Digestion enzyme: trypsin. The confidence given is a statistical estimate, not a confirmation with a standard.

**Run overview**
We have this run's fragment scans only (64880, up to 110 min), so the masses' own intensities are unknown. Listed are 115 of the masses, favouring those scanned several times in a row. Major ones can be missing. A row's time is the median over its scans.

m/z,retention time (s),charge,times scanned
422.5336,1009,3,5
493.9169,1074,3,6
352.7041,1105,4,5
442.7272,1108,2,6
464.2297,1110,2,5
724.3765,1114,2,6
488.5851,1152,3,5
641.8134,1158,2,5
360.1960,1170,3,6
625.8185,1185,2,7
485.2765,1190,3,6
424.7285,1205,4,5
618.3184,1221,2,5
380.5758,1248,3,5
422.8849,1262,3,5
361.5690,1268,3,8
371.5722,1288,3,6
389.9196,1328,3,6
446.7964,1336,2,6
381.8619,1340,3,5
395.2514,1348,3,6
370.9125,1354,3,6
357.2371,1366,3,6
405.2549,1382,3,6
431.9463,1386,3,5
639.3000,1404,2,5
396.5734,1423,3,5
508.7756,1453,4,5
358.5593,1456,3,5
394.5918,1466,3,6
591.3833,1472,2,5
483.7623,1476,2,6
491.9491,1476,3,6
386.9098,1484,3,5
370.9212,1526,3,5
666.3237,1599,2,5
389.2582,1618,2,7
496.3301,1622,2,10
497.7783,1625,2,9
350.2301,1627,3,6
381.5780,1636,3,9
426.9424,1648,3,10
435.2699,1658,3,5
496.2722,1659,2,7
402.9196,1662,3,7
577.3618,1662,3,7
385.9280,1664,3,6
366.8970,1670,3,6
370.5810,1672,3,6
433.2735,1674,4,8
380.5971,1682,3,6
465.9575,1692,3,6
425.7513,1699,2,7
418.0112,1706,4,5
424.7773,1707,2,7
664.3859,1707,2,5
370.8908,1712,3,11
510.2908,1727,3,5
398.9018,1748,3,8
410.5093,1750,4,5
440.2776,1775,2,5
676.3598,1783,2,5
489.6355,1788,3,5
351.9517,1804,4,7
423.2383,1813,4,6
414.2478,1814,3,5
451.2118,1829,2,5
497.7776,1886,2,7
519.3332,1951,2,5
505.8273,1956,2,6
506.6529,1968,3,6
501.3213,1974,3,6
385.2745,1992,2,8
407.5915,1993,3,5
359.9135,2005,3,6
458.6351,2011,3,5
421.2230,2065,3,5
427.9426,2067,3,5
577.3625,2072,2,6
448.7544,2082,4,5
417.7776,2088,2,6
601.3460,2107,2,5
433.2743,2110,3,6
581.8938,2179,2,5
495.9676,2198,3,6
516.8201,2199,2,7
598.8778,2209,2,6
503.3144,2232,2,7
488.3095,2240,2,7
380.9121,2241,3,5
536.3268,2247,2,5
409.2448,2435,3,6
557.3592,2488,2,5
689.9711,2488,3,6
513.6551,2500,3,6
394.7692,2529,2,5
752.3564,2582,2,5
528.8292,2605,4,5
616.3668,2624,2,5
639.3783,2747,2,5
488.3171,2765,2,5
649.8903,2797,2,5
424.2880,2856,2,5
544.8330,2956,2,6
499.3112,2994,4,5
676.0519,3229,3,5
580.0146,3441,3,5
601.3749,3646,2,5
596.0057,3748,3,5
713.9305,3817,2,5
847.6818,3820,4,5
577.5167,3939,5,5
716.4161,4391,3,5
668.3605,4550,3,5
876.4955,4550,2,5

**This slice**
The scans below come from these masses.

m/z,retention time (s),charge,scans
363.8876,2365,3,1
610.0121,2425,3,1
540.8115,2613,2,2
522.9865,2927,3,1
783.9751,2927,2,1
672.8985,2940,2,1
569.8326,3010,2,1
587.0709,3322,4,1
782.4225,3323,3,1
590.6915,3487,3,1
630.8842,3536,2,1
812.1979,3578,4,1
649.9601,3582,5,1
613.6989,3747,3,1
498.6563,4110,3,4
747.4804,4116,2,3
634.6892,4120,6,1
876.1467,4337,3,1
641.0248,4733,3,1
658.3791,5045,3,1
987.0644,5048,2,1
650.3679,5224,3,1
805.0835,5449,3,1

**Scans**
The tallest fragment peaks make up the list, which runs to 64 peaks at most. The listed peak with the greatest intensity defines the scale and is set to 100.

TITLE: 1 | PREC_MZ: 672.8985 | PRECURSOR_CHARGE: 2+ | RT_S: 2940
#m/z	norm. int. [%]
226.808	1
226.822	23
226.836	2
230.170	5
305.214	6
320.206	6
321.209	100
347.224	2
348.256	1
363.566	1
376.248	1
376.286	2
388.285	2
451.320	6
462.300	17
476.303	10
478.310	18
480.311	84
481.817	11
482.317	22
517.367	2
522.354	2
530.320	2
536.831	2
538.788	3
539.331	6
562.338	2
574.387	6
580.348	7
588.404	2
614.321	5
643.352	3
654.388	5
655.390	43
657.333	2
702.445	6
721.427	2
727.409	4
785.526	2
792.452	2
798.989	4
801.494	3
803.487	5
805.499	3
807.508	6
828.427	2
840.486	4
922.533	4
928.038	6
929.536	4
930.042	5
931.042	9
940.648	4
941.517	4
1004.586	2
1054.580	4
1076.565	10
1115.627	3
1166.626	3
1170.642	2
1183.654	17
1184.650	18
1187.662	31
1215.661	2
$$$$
Peak labels: y6+ 643.35 | y8+ +AN 828.43 | y9+ +L 941.52 | b2+ +(+304.21)-VL 517.37 | b3+ +A 588.40 | b4+ +N 702.45 | a1+ 376.29 | whole tag 305.21
Best candidate: (+304.21)-VLANPNVASR [tentative]

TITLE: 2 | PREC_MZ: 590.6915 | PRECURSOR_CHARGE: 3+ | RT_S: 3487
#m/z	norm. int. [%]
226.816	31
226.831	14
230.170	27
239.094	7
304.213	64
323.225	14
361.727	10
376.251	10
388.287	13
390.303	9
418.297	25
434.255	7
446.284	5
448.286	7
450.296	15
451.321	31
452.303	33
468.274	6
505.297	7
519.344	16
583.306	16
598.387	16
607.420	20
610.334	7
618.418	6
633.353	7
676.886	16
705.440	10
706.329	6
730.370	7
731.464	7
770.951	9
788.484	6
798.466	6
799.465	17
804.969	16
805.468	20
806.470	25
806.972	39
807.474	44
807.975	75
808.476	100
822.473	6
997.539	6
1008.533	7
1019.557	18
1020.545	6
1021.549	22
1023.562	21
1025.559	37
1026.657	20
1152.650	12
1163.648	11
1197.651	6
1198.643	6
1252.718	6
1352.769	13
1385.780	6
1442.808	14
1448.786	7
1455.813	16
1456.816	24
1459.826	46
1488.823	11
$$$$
Peak labels: y2+ +K(+304.21)R 607.42 | y2++ 304.21 | y3++ +D 361.73 | y7+ 1152.65 | y9+ +TV 1352.77 | y9++ 676.89 | b1+ +(+304.21)-L 418.30 | b2+ +T 519.34 | b3+ +V 618.42 | b4+ +S 705.44 | b8+ 1163.65 | b9++ +K(+304.21) 798.47 | b5-H2O+ 788.48 | a1+ 390.30
Best candidate: (+304.21)-LTVSTIEDK(+304.21)R [firm]

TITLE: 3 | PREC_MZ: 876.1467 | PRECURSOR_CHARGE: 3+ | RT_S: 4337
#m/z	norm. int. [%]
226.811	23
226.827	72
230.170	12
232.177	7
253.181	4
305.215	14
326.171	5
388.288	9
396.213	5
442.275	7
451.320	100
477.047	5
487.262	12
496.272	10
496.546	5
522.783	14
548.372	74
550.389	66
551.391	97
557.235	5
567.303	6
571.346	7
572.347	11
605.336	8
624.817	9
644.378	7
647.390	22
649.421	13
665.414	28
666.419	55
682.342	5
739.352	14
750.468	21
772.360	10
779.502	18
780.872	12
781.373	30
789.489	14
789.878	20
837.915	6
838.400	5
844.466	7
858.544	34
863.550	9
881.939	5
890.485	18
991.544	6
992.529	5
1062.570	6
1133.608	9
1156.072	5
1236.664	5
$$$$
Peak labels: y1+ +K(+304.21) 451.32 | y2+ +P 548.37 | y3+ +T 649.42 | y4+ +T 750.47 | y5+ +I 863.55 | b1+ +(+304.21)-H 442.28 | b2+ +Y 605.34 | b3++ +W 396.21 | b4+ +V 890.49 | b5++ +T 496.27 | b6+ +A 1062.57 | b7+ +A 1133.61 | b7++ 567.30 | b8++ +D 624.82 | b10++ +ND 739.35 | b11++ +T 789.88 | b13++ +LA 881.94 | b5-H2O++ 487.26 | b6-H2O++ 522.78 | b11-H2O++ 780.87 | b11-NH3++ 781.37 | b12-NH3++ 837.92 | whole tag 305.22
Best candidate: (+304.21)-HYWVTAADNDTLAITTPK(+304.21) via the M+1 peak [firm]

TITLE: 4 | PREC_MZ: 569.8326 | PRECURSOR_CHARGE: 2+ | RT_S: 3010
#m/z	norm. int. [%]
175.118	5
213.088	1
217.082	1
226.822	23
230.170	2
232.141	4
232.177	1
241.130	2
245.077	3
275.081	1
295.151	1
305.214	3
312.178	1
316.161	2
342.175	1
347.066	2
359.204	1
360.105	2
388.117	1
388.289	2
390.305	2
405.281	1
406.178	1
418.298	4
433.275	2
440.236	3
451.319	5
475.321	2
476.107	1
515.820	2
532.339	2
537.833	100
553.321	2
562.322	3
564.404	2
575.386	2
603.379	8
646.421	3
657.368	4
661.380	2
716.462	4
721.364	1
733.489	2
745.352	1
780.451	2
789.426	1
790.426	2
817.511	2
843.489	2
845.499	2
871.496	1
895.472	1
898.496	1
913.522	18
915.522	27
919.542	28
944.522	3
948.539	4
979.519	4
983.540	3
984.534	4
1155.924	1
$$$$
Peak labels: y1+ +R 175.12 | y6+ 721.36 | b1+ +(+304.21)-I 418.30 | b2+ +G 475.32 | b3+ +Q 603.38 | b4+ +L 716.46 | b5+ +T 817.51 | y3-CH4SO+ 359.20 | y3-NH3+ 406.18 | y6-CH4SO+ 657.37 | a1+ 390.31 | a3+ 575.39 | parent-CH4SO++ 537.83 | whole tag 305.21
Best candidate: (+304.21)-IGQLTM(+15.99)R [good]

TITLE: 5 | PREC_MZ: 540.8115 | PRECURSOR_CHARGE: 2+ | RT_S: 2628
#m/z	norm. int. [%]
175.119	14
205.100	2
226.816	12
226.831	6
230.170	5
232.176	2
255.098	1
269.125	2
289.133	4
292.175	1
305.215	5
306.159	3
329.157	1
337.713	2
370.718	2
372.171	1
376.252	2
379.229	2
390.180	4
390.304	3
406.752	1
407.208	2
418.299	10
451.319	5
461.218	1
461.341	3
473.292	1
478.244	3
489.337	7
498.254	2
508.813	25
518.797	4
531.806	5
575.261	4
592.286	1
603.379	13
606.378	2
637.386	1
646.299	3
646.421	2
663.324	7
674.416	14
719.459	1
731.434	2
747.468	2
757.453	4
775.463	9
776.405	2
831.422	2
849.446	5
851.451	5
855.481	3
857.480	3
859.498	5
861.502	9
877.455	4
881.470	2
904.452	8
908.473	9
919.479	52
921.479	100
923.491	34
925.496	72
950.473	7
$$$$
Peak labels: y1+ +R 175.12 | y2+ +M 306.16 | y3+ +T 407.21 | y4+ +A 478.24 | y5+ +N 592.29 | y6+ +A 663.32 | b1+ +(+304.21)-L 418.30 | b2+ +A 489.34 | b3+ +N 603.38 | b4+ +A 674.42 | b5+ +T 775.46 | y2-NH3+ 289.13 | y3-NH3+ 390.18 | y4-NH3+ 461.22 | y5-NH3+ 575.26 | y6-NH3+ 646.30 | b5-H2O+ 757.45 | a1+ 390.30 | a2+ 461.34 | a4+ 646.42 | a5+ 747.47 | parent-H2O++ 531.81 | whole tag 305.22
Best candidate: (+304.21)-LANATMR [firm]

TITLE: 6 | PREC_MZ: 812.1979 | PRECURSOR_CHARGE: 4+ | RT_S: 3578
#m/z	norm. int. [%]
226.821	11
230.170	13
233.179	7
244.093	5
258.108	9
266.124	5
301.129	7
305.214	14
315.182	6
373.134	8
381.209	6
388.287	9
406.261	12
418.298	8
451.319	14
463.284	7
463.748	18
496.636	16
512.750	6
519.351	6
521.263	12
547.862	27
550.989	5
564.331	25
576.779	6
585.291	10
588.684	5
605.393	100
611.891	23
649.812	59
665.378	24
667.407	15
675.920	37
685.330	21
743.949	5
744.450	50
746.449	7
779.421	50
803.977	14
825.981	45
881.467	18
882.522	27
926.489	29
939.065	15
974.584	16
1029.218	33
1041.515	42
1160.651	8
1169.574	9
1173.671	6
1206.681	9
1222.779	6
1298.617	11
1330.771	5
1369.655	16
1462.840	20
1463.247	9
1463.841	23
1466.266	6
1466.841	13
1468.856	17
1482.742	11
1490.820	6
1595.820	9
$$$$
Peak labels: y1+ +K(+304.21) 451.32 | y3+ +PG 605.39 | y4++ +K(+304.21) 519.35 | y5++ +G 547.86 | y6+ +Q 1222.78 | y6++ 611.89 | y7++ +Q 675.92 | y8++ +H 744.45 | y8+++ 496.64 | y9++ +Y 825.98 | y9+++ 550.99 | y10++ +L 882.52 | y10+++ 588.68 | y11++ +L 939.07 | y12++ +A 974.58 | y15++ +DQE 1160.65 | b1+ +(+304.21)-T 406.26 | b2+ +G 463.28 | b3+ +T 564.33 | b4+ +T 665.38 | b5+ +N 779.42 | b6+ +F 926.49 | b7+ +D 1041.52 | b8+ +Q 1169.57 | b9+ +E 1298.62 | b10+ +A 1369.66 | b11+ +L 1482.74 | b12+ +L 1595.82 | y7-NH3++ 667.41 | int DQ 244.09 | int QE 258.11 | int HQ 266.12 | int YH 301.13 | int DQE 373.13 | int QQGK(+304.21) 746.45 | whole tag 305.21
Best candidate: (+304.21)-TGTTNFDQEALLYHQQGK(+304.21)PGK(+304.21) [firm]

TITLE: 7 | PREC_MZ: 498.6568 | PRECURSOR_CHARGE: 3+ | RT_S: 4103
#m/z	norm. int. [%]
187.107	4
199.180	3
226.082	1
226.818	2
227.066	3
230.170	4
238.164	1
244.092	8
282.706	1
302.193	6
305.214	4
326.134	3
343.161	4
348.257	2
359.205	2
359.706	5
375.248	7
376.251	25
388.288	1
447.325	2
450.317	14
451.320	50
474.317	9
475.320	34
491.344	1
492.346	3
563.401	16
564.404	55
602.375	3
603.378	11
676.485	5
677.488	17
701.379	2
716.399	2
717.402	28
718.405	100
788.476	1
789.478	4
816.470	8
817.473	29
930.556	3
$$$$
Peak labels: y1+ +K(+304.21) 451.32 | y2+ +L 564.40 | y2++ 282.71 | y3+ +I 677.49 | b1+ +(+304.21)-A 376.25 | b2+ +V 475.32 | b3+ +Q 603.38 | b4+ +D 718.41 | b5+ +V 817.47 | b6+ +I 930.56 | b4-NH3+ 701.38 | a1+ 348.26 | a2+ 447.33 | a5+ 789.48 | int QD 244.09 | int VQD 343.16 | whole tag 305.21
Best candidate: (+304.21)-AVQDVILK(+304.21) [firm]

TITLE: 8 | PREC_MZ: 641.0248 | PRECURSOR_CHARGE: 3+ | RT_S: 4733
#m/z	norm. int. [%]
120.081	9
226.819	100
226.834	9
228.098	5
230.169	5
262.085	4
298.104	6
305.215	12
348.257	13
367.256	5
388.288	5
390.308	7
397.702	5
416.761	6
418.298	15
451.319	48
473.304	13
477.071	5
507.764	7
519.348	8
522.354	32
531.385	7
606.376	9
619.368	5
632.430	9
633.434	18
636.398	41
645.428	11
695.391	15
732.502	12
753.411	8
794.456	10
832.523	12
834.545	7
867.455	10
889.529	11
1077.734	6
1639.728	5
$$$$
Peak labels: y1+ +K(+304.21) 451.32 | y3+ +DE 695.39 | y4+ +V 794.46 | b3+ +(+304.21)-STL 606.38 | b4+ +M(+15.99) 753.41 | b5+ +N 867.46 | y5-H2O+ 889.53 | imm. F 120.08 | whole tag 305.22
Best candidate: (+304.21)-STLM(+15.99)NFLVDEK(+304.21) [firm]

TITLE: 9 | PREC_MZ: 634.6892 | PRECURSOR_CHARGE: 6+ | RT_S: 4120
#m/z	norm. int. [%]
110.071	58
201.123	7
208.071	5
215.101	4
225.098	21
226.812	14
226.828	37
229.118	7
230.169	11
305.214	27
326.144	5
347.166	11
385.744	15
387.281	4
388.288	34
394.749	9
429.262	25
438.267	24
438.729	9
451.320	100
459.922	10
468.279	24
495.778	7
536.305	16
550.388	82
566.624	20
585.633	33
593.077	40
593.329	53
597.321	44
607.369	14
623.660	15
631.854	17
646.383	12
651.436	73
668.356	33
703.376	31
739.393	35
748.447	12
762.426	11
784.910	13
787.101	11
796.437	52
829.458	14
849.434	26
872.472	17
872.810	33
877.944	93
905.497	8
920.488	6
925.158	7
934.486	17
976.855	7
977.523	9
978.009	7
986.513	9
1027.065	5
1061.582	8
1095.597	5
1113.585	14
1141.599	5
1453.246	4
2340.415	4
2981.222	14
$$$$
Peak labels: y1+ +K(+304.21) 451.32 | y2+ +V 550.39 | y3+ +T 651.44 | y4++ +H 394.75 | y5++ +S 438.27 | y6++ +D 495.78 | b1+ +(+304.21)-Y 468.28 | b2+ +E 597.32 | b3+ +A 668.36 | b4+ +A 739.39 | b5++ +H 438.73 | b9++ 703.38 | b10++ +Y 784.91 | b11++ +E 849.43 | b11+++ 566.62 | b12++ +G 877.94 | b12+++ 585.63 | b13++ +L 934.49 | b14++ +S 978.01 | b15+++ +K(+304.21) 796.44 | b16+++ +V 829.46 | b17+++ +E 872.47 | b18+++ +V 905.50 | b20+++ +VD 976.86 | y4-H2O++ 385.74 | y5-H2O++ 429.26 | y7-H2O++ 536.31 | parent-NH3^6 631.85 | int LS 201.12 | int VD 215.10 | int SH 225.10 | int VE 229.12 | int SHT 326.14 | int SK(+304.21)VE 748.45 | imm. H 110.07 | whole tag 305.21 | b17+++ iso1 872.81
Best candidate: (+304.21)-YEAAHLRPYYEGLSK(+304.21)VEVVDSHTVK(+304.21) [firm]

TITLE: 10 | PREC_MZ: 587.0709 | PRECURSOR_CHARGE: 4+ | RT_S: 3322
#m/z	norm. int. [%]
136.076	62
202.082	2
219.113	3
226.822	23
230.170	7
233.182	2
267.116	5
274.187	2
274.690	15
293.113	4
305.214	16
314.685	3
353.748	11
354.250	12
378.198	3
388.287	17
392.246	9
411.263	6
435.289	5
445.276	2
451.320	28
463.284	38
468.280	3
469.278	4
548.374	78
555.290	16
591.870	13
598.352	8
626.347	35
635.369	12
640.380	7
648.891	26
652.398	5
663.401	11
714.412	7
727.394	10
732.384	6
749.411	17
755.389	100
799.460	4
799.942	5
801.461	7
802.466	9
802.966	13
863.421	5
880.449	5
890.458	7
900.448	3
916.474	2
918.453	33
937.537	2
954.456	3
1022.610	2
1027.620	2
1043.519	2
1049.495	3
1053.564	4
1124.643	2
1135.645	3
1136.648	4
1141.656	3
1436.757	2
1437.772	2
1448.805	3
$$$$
Peak labels: y1+ +K(+304.21) 451.32 | y2+ +P 548.37 | y2++ 274.69 | y3+ +D 663.40 | y5++ +SK(+304.21) 591.87 | y6++ +N 648.89 | y7++ +M 714.41 | b1+ +(+304.21)-S 392.25 | b2+ +A 463.28 | b3+ +Y 626.35 | b4+ +E 755.39 | b5+ +Y 918.45 | b6+ +M 1049.50 | y6-NH3++ 640.38 | b2-H2O+ 445.28 | b5-H2O+ 900.45 | a2+ 435.29 | a3+ 598.35 | a4+ 727.39 | a5+ 890.46 | int NS 202.08 | int YE 293.11 | int SK(+304.21)D 635.37 | int NSK(+304.21)D 749.41 | imm. Y 136.08 | whole tag 305.21
Best candidate: (+304.21)-SAYEYMNSK(+304.21)DPK(+304.21) [firm]

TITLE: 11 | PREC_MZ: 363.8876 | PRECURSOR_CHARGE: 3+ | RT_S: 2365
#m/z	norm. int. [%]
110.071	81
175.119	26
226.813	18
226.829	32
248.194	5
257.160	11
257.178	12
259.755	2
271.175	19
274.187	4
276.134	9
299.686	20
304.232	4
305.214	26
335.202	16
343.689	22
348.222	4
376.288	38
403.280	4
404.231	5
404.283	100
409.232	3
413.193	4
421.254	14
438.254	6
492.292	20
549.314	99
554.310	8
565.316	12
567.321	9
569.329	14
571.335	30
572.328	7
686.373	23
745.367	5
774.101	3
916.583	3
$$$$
Peak labels: y1+ +R 175.12 | y2+ +V 274.19 | y3+ +F 421.25 | y4+ +A 492.29 | y5+ +G 549.31 | y6+ +H 686.37 | y6++ 343.69 | b1+ +(+304.21)-V 404.28 | b2++ +H 271.18 | b3++ +G 299.69 | b4++ +A 335.20 | y2-NH3+ 257.16 | y3-NH3+ 404.23 | a1+ 376.29 | int GAF 276.13 | int HGAF 413.19 | imm. H 110.07 | whole tag 305.21
Best candidate: (+304.21)-VHGAFVR [firm]

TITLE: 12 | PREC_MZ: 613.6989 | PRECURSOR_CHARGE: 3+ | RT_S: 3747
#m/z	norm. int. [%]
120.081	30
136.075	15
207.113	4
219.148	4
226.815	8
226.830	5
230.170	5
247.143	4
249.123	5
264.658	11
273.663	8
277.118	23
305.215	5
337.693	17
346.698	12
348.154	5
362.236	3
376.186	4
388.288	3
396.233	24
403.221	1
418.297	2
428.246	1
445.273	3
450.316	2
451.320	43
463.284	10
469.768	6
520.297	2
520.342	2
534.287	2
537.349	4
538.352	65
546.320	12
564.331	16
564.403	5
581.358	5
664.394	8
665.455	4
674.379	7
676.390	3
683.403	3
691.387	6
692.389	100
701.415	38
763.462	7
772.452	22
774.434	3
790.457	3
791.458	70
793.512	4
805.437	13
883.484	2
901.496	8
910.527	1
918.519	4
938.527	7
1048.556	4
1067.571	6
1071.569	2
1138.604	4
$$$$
Peak labels: y1+ +K(+304.21) 451.32 | y2+ +L 564.40 | y3+ +T 665.46 | y5+ +GA 793.51 | b1+ +(+304.21)-L 418.30 | b4+ +SGN 676.39 | b5+ +E 805.44 | b6+ +I 918.52 | b6-NH3+ 901.50 | whole tag 305.22
Best candidate: (+304.21)-LSGNEIQGATLK(+304.21) [good]
Looks chimeric with: (+304.21)-GTTQVFEAYSK(+304.21), charge 3, m/z 613.68; its peaks: b2+ 463.28 | y2+ 538.35 | b3+ 564.33 | b4+ 692.39 | y3+ 701.42 | y4+ 772.45 | b5+ 791.46 | b6+ 938.53 | y6+ 1048.56 | b7+ 1067.57 | b8+ 1138.60

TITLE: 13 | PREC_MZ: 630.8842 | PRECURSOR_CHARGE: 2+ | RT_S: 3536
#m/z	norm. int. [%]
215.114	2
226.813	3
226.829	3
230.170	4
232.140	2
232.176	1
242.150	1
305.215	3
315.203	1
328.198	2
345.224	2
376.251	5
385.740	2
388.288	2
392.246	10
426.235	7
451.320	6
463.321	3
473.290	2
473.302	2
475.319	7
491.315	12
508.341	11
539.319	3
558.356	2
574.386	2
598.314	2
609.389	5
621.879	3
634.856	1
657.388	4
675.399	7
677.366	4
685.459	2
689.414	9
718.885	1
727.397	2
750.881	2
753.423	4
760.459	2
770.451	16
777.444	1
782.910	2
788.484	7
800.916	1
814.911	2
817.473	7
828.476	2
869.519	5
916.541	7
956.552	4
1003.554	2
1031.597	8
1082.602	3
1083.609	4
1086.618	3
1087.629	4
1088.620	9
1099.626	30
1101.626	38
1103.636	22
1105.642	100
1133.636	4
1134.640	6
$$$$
Peak labels: y2+ +GR 232.14 | y3+ +I 345.22 | y7+ 770.45 | y8+ +V 869.52 | b1+ +(+304.21)-S 392.25 | b2+ +V 491.32 | b4+ +PS 675.40 | b5+ +L 788.48 | b6+ +Q 916.54 | y2-NH3+ 215.11 | y3-NH3+ 328.20 | y7-NH3+ 753.42 | b2-H2O+ 473.30 | b4-H2O+ 657.39 | a2+ 463.32 | parent-H2O++ 621.88 | int PSLQ 426.24 | int PSLQI 539.32 | whole tag 305.22
Best candidate: (+304.21)-SVPSLQIGR [firm]
Looks chimeric with: (+304.21)-AVVDAGWVGHGM(+15.99)QVGQTGK(+304.21), charge 4, m/z 631.09; its peaks: y1+ 451.32 | b2+ 475.32 | y2+ 508.34 | b3+ 574.39 | y3+ 609.39 | b4+ 689.41 | b6+ 817.47 | b7+ 1003.55

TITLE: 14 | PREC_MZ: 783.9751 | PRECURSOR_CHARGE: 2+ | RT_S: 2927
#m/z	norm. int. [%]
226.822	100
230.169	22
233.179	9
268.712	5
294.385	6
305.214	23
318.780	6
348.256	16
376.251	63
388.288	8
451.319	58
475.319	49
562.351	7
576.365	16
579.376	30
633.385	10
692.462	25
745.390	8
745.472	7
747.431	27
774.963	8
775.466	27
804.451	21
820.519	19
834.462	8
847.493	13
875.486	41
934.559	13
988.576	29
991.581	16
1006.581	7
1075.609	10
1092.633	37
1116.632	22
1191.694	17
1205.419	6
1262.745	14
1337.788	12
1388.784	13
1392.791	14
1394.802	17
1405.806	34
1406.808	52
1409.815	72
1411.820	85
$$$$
Peak labels: y1+ +K(+304.21) 451.32 | y2+ +Q 579.38 | y3+ +L 692.46 | y5+ +GA 820.52 | y6+ +N 934.56 | y7+ +G 991.58 | y8+ +T 1092.63 | y9+ +V 1191.69 | b1+ +(+304.21)-A 376.25 | b2+ +V 475.32 | b3+ +T 576.37 | b4+ +G 633.39 | b5+ +N 747.43 | b6+ +G 804.45 | b7+ +A 875.49 | b8+ +L 988.58 | b9+ +Q 1116.63 | y2-NH3+ 562.35 | y8-NH3+ 1075.61 | a1+ 348.26 | a7+ 847.49 | parent-H2O++ 774.96 | parent-NH3++ 775.47 | whole tag 305.21
Best candidate: (+304.21)-AVTGNGALQK(+304.21) [firm]

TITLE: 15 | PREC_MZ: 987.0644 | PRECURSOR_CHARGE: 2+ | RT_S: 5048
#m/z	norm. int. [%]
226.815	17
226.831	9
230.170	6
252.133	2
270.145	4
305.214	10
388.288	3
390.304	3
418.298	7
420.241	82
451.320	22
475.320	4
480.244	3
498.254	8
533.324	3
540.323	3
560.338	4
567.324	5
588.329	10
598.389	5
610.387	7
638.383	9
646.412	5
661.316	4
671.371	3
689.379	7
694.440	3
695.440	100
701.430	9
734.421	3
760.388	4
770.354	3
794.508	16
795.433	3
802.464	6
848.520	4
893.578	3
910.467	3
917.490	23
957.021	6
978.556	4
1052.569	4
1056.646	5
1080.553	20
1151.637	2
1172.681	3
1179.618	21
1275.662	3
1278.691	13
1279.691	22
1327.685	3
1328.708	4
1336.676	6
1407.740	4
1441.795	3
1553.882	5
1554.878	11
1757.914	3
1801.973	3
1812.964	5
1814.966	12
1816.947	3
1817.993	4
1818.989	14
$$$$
Peak labels: y1+ +K(+304.21) 451.32 | y2+ +F 598.39 | y3+ +P 695.44 | y4+ +V 794.51 | y5+ +V 893.58 | y6+ +Y 1056.65 | y11+ 1553.88 | b1+ +(+304.21)-D 420.24 | b3+ +PA 588.33 | b4+ +T 689.38 | b5+ +L 802.46 | b6+ +D 917.49 | b7+ +Y 1080.55 | b8+ +V 1179.62 | b9+ +V 1278.69 | b4-H2O+ 671.37 | a3+ 560.34 | parent-NH3++ 978.56 | int PAT-H2O 252.13 | int PAT 270.15 | int PATLD 498.25 | int PATLDY 661.32 | whole tag 305.21
Best candidate: (+304.21)-DPATLDYVVPFK(+304.21) [firm]

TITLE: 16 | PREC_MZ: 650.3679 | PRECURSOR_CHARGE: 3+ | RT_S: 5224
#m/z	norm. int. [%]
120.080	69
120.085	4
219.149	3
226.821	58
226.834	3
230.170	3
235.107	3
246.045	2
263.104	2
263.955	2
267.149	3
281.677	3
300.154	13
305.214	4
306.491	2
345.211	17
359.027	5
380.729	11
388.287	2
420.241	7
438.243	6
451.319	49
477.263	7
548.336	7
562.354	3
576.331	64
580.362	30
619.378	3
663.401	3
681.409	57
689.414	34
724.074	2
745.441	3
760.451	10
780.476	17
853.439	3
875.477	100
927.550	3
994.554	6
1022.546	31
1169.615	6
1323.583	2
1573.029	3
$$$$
Peak labels: y1+ +K(+304.21) 451.32 | y2+ +E 580.36 | y3+ +T 681.41 | y4+ +V 780.48 | y5+ +F 927.55 | b1+ +(+304.21)-D 420.24 | b2+ +G 477.26 | b3+ +V 576.33 | b4+ +I 689.41 | b5+ +A 760.45 | b6+ +D 875.48 | b7+ +F 1022.55 | b8+ +F 1169.62 | y2-H2O+ 562.35 | y2-H2O++ 281.68 | y3-H2O+ 663.40 | a3+ 548.34 | a7+ 994.55 | int DF-CO 235.11 | int DF 263.10 | int IAD 300.15 | imm. F 120.08 | whole tag 305.21
Best candidate: (+304.21)-DGVIADFFVTEK(+304.21) [firm]

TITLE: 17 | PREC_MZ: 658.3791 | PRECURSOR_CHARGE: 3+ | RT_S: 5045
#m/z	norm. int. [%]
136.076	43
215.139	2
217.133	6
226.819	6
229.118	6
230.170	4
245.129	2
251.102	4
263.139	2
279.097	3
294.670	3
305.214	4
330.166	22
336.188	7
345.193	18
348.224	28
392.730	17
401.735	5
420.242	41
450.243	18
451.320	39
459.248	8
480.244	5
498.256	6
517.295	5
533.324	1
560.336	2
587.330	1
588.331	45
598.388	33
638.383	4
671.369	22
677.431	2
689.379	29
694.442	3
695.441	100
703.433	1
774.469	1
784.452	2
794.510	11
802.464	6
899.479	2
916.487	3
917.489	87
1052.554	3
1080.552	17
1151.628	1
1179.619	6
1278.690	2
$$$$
Same neutral mass as scan 15, at another charge and at about the same time. Shared peaks include that scan's b6+, b7+, b8+, b9+, y1+, y2+, y3+ and y4+.
Peak labels: y1+ +K(+304.21) 451.32 | y2+ +F 598.39 | y3+ +P 695.44 | y3++ 348.22 | y4+ +V 794.51 | b1+ +(+304.21)-D 420.24 | b2+ +P 517.30 | b3+ +A 588.33 | b4+ +T 689.38 | b5+ +L 802.46 | b6+ +D 917.49 | b7+ +Y 1080.55 | b8+ +V 1179.62 | b9+ +V 1278.69 | y3-H2O+ 677.43 | b4-H2O+ 671.37 | b5-H2O+ 784.45 | b6-H2O+ 899.48 | a3+ 560.34 | a5+ 774.47 | a7+ 1052.55 | a8+ 1151.63 | int TL 215.14 | int PF-CO 217.13 | int LD 229.12 | int PF 245.13 | int DY-CO 251.10 | int YV 263.14 | int DY 279.10 | int TLD 330.17 | int PATLD 498.26 | imm. Y 136.08 | whole tag 305.21
Best candidate: (+304.21)-DPATLDYVVPFK(+304.21) [firm]

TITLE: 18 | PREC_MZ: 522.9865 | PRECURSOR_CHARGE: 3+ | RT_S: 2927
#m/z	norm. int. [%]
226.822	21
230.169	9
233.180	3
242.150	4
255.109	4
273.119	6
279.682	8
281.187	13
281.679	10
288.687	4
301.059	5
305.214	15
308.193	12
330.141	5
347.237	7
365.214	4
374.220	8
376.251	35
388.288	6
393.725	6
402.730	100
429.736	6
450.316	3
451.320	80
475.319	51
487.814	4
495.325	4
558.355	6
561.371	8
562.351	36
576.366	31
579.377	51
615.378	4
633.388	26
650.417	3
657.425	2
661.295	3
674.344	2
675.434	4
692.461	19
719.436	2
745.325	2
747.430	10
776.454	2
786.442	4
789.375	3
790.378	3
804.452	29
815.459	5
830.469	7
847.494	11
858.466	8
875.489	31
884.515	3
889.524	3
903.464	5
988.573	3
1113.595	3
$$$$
Same neutral mass as scan 14, in a different charge state and at about the same time. The peaks in common include that scan's b4+, b5+, b6+, b7+, b8+, y1+, y2+ and y3+.
Peak labels: y1+ +K(+304.21) 451.32 | y2+ +Q 579.38 | y3+ +L 692.46 | b1+ +(+304.21)-A 376.25 | b2+ +V 475.32 | b3+ +T 576.37 | b4+ +G 633.39 | b5+ +N 747.43 | b6+ +G 804.45 | b7+ +A 875.49 | b8+ +L 988.57 | y2-H2O+ 561.37 | y2-NH3+ 562.35 | y2-NH3++ 281.68 | y3-NH3+ 675.43 | b3-H2O+ 558.36 | b4-H2O+ 615.38 | b6-H2O+ 786.44 | b7-NH3+ 858.47 | a5+ 719.44 | a6+ 776.45 | a7+ 847.49 | int LQ 242.15 | int TGN-H2O 255.11 | int TGN 273.12 | int TGNG 330.14 | whole tag 305.21
Best candidate: (+304.21)-AVTGNGALQK(+304.21) [firm]

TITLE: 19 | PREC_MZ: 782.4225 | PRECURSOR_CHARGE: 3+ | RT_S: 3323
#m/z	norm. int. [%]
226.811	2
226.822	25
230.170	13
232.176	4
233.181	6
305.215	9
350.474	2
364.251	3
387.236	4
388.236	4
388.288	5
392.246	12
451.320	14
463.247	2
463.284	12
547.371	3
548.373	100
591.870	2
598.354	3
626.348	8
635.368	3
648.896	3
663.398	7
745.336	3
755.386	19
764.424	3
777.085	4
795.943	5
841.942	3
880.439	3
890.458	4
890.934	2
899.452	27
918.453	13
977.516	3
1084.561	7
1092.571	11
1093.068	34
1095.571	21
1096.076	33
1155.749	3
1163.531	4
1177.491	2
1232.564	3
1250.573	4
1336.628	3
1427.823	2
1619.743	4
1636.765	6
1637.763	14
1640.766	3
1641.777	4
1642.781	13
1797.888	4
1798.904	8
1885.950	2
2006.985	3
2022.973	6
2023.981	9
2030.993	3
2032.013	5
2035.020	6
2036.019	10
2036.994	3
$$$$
Same neutral mass as scan 10, at another charge and at about the same time. Shared peaks include scan 10's b3+, b4+, b5+, y1+, y2+, y3+, y5++ and y6++.
Peak labels: y1+ +K(+304.21) 451.32 | y2+ +P 548.37 | y3+ +D 663.40 | y5++ +SK(+304.21) 591.87 | y6++ +N 648.90 | y7+ +M 1427.82 | y8++ +Y 795.94 | y11++ +AYE 977.52 | b1+ +(+304.21)-S 392.25 | b2+ +A 463.28 | b3+ +Y 626.35 | b4+ +E 755.39 | b5+ +Y 918.45 | b7+ +MN 1163.53 | b8+ +S 1250.57 | b9++ +K(+304.21) 841.94 | b10+ +D 1797.89 | b10++ 899.45 | b8-H2O+ 1232.56 | b10-NH3++ 890.93 | a1+ 364.25 | a3+ 598.35 | a5+ 890.46 | int SK(+304.21)D 635.37 | whole tag 305.22 | b10+ iso1 1798.90
Best candidate: (+304.21)-SAYEYMNSK(+304.21)DPK(+304.21) [firm]

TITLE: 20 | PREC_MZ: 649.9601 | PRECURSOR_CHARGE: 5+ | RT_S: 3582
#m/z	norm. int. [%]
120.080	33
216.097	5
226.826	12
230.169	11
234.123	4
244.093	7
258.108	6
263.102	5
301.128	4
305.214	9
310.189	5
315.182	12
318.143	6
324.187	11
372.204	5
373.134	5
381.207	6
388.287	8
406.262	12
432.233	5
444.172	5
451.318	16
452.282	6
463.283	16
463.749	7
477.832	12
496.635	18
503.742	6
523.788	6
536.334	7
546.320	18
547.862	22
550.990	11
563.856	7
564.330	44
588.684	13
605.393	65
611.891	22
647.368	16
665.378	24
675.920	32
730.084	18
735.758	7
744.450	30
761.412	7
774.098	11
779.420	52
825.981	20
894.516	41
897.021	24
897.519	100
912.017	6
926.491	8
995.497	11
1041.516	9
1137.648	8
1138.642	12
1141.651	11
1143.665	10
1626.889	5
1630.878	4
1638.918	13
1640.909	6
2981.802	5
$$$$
The same neutral mass as scan 6, in a different charge state and at about the same time. Shared peaks include that scan's y5++, y6++, y7++, y8++, y8+++, y9++, y9+++ and y10+++.
Peak labels: y1+ +K(+304.21) 451.32 | y3+ +PG 605.39 | y5++ +GK(+304.21) 547.86 | y6++ +Q 611.89 | y7++ +Q 675.92 | y8++ +H 744.45 | y8+++ 496.64 | y9++ +Y 825.98 | y9+++ 550.99 | y10+++ +L 588.68 | y14+++ 735.76 | y15+++ +D 774.10 | b1+ +(+304.21)-T 406.26 | b2+ +G 463.28 | b3+ +T 564.33 | b4+ +T 665.38 | b5+ +N 779.42 | b6+ +F 926.49 | b7+ +D 1041.52 | b3-H2O+ 546.32 | b4-H2O+ 647.37 | b5-H2O+ 761.41 | a3+ 536.33 | int TN 216.10 | int DQ 244.09 | int QE 258.11 | int FD 263.10 | int YH 301.13 | int DQE 373.13 | int DQEA 444.17 | imm. F 120.08 | whole tag 305.21
Best candidate: (+304.21)-TGTTNFDQEALLYHQQGK(+304.21)PGK(+304.21) [firm]

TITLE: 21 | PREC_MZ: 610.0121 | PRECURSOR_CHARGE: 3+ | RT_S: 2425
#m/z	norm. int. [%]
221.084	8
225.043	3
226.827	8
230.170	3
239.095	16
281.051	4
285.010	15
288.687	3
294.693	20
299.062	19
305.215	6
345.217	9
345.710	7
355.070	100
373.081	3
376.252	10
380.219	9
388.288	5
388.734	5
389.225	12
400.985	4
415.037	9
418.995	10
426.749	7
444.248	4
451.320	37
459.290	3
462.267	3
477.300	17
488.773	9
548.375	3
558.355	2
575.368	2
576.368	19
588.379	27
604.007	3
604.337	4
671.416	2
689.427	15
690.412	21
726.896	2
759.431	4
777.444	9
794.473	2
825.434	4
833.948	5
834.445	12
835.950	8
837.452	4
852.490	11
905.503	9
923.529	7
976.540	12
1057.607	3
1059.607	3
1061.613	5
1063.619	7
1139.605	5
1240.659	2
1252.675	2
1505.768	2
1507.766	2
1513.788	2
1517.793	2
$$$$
Peak labels: y1+ +K(+304.21) 451.32 | y2+ +H 588.38 | y2++ 294.69 | y3+ +T 689.43 | y3++ 345.22 | y4+ +Y 852.49 | y4++ 426.75 | y5+ +A 923.53 | y5++ 462.27 | y10++ 726.90 | b1+ +(+304.21)-A 376.25 | b2+ +T 477.30 | b3+ +V 576.37 | b4+ +N 690.41 | b5+ +S 777.44 | b6+ +Q 905.50 | b7+ +A 976.54 | b8+ +Y 1139.61 | b9+ +T 1240.66 | y3-H2O+ 671.42 | b2-H2O+ 459.29 | b3-H2O+ 558.36 | b5-H2O+ 759.43 | a3+ 548.38 | parent-H2O+++ 604.01 | parent-NH3+++ 604.34 | whole tag 305.22
Best candidate: (+304.21)-ATVNSQAYTHK(+304.21) [firm]

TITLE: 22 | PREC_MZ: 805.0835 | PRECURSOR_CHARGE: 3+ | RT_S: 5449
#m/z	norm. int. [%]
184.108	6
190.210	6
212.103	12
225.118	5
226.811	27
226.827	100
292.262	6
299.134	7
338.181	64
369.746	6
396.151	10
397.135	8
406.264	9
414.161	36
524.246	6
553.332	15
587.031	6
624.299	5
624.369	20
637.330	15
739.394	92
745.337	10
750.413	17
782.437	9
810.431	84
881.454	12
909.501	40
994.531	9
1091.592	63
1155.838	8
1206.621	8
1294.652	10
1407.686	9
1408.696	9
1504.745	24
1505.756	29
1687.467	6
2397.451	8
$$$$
Peak labels: y2+ +YR 338.18 | y4+ +AD 524.25 | y5+ +L 637.33 | y6+ +I 750.41 | y7+ +M 881.45 | y8+ +L 994.53 | y9+ +P 1091.59 | y10+ +D 1206.62 | y12+ +NS 1407.69 | y13+ +P 1504.75 | b1+ +(+304.21)-T 406.26 | b2+ +F 553.33 | b3+ +A 624.37 | b4+ +D 739.39 | b5+ +A 810.43 | b6+ +V 909.50 | a5+ 782.44 | int PN-CO 184.11 | int PN 212.10 | int PNS 299.13 | int PNSD 414.16 | int PNSDPL 624.30 | y12+ iso1 1408.70 | y13+ iso1 1505.76
Best candidate: (+304.21)-TFADAVPNSDPLMILADYR [firm]

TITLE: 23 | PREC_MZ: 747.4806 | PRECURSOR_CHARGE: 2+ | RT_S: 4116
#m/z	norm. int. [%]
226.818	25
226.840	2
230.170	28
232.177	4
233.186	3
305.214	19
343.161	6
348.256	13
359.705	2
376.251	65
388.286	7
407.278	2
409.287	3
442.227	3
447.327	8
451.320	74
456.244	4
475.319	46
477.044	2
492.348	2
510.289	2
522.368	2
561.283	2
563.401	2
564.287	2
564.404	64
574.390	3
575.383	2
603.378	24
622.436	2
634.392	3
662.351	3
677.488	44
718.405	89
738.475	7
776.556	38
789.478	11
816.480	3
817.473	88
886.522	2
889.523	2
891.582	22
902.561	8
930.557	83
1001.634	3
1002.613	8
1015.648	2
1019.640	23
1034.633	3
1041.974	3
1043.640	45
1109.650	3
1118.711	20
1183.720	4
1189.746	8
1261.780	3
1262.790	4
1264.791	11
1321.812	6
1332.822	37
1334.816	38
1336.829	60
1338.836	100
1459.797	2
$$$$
The same neutral mass as scan 7, in a different charge state and at about the same time. Shared peaks include scan 7's b2+, b3+, b4+, b5+, b6+, y1+, y2+ and y3+.
Peak labels: y1+ +K(+304.21) 451.32 | y2+ +L 564.40 | y3+ +I 677.49 | y4+ +V 776.56 | y5+ +D 891.58 | y6+ +Q 1019.64 | y7+ +V 1118.71 | b1+ +(+304.21)-A 376.25 | b2+ +V 475.32 | b3+ +Q 603.38 | b4+ +D 718.41 | b5+ +V 817.47 | b6+ +I 930.56 | b7+ +L 1043.64 | y6-H2O+ 1001.63 | y6-NH3+ 1002.61 | a1+ 348.26 | a2+ 447.33 | a3+ 575.38 | a5+ 789.48 | a6+ 902.56 | a7+ 1015.65 | parent-H2O++ 738.48 | int VQD 343.16 | int VQDV 442.23 | int QDVI 456.24 | whole tag 305.21
Best candidate: (+304.21)-AVQDVILK(+304.21) [firm]

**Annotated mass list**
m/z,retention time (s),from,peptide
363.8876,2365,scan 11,(+304.21)-VHGAFVR
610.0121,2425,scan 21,(+304.21)-ATVNSQAYTHK(+304.21)
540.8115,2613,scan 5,(+304.21)-LANATMR
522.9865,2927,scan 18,(+304.21)-AVTGNGALQK(+304.21)
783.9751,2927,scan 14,(+304.21)-AVTGNGALQK(+304.21)
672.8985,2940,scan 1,(+304.21)-VLANPNVASR (only a guess)
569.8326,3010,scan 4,(+304.21)-IGQLTM(+15.99)R
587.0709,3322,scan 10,(+304.21)-SAYEYMNSK(+304.21)DPK(+304.21)
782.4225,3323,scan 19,(+304.21)-SAYEYMNSK(+304.21)DPK(+304.21)
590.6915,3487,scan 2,(+304.21)-LTVSTIEDK(+304.21)R
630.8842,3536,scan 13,(+304.21)-SVPSLQIGR
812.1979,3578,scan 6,(+304.21)-TGTTNFDQEALLYHQQGK(+304.21)PGK(+304.21)
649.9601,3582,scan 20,(+304.21)-TGTTNFDQEALLYHQQGK(+304.21)PGK(+304.21)
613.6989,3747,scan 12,(+304.21)-LSGNEIQGATLK(+304.21)
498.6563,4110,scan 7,(+304.21)-AVQDVILK(+304.21)
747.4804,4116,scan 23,(+304.21)-AVQDVILK(+304.21)
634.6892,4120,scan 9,(+304.21)-YEAAHLRPYYEGLSK(+304.21)VEVVDSHTVK(+304.21)
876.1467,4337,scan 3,(+304.21)-HYWVTAADNDTLAITTPK(+304.21) via the M+1 peak
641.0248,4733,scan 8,(+304.21)-STLM(+15.99)NFLVDEK(+304.21)
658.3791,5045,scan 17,(+304.21)-DPATLDYVVPFK(+304.21)
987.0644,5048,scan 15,(+304.21)-DPATLDYVVPFK(+304.21)
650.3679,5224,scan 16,(+304.21)-DGVIADFFVTEK(+304.21)
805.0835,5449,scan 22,(+304.21)-TFADAVPNSDPLMILADYR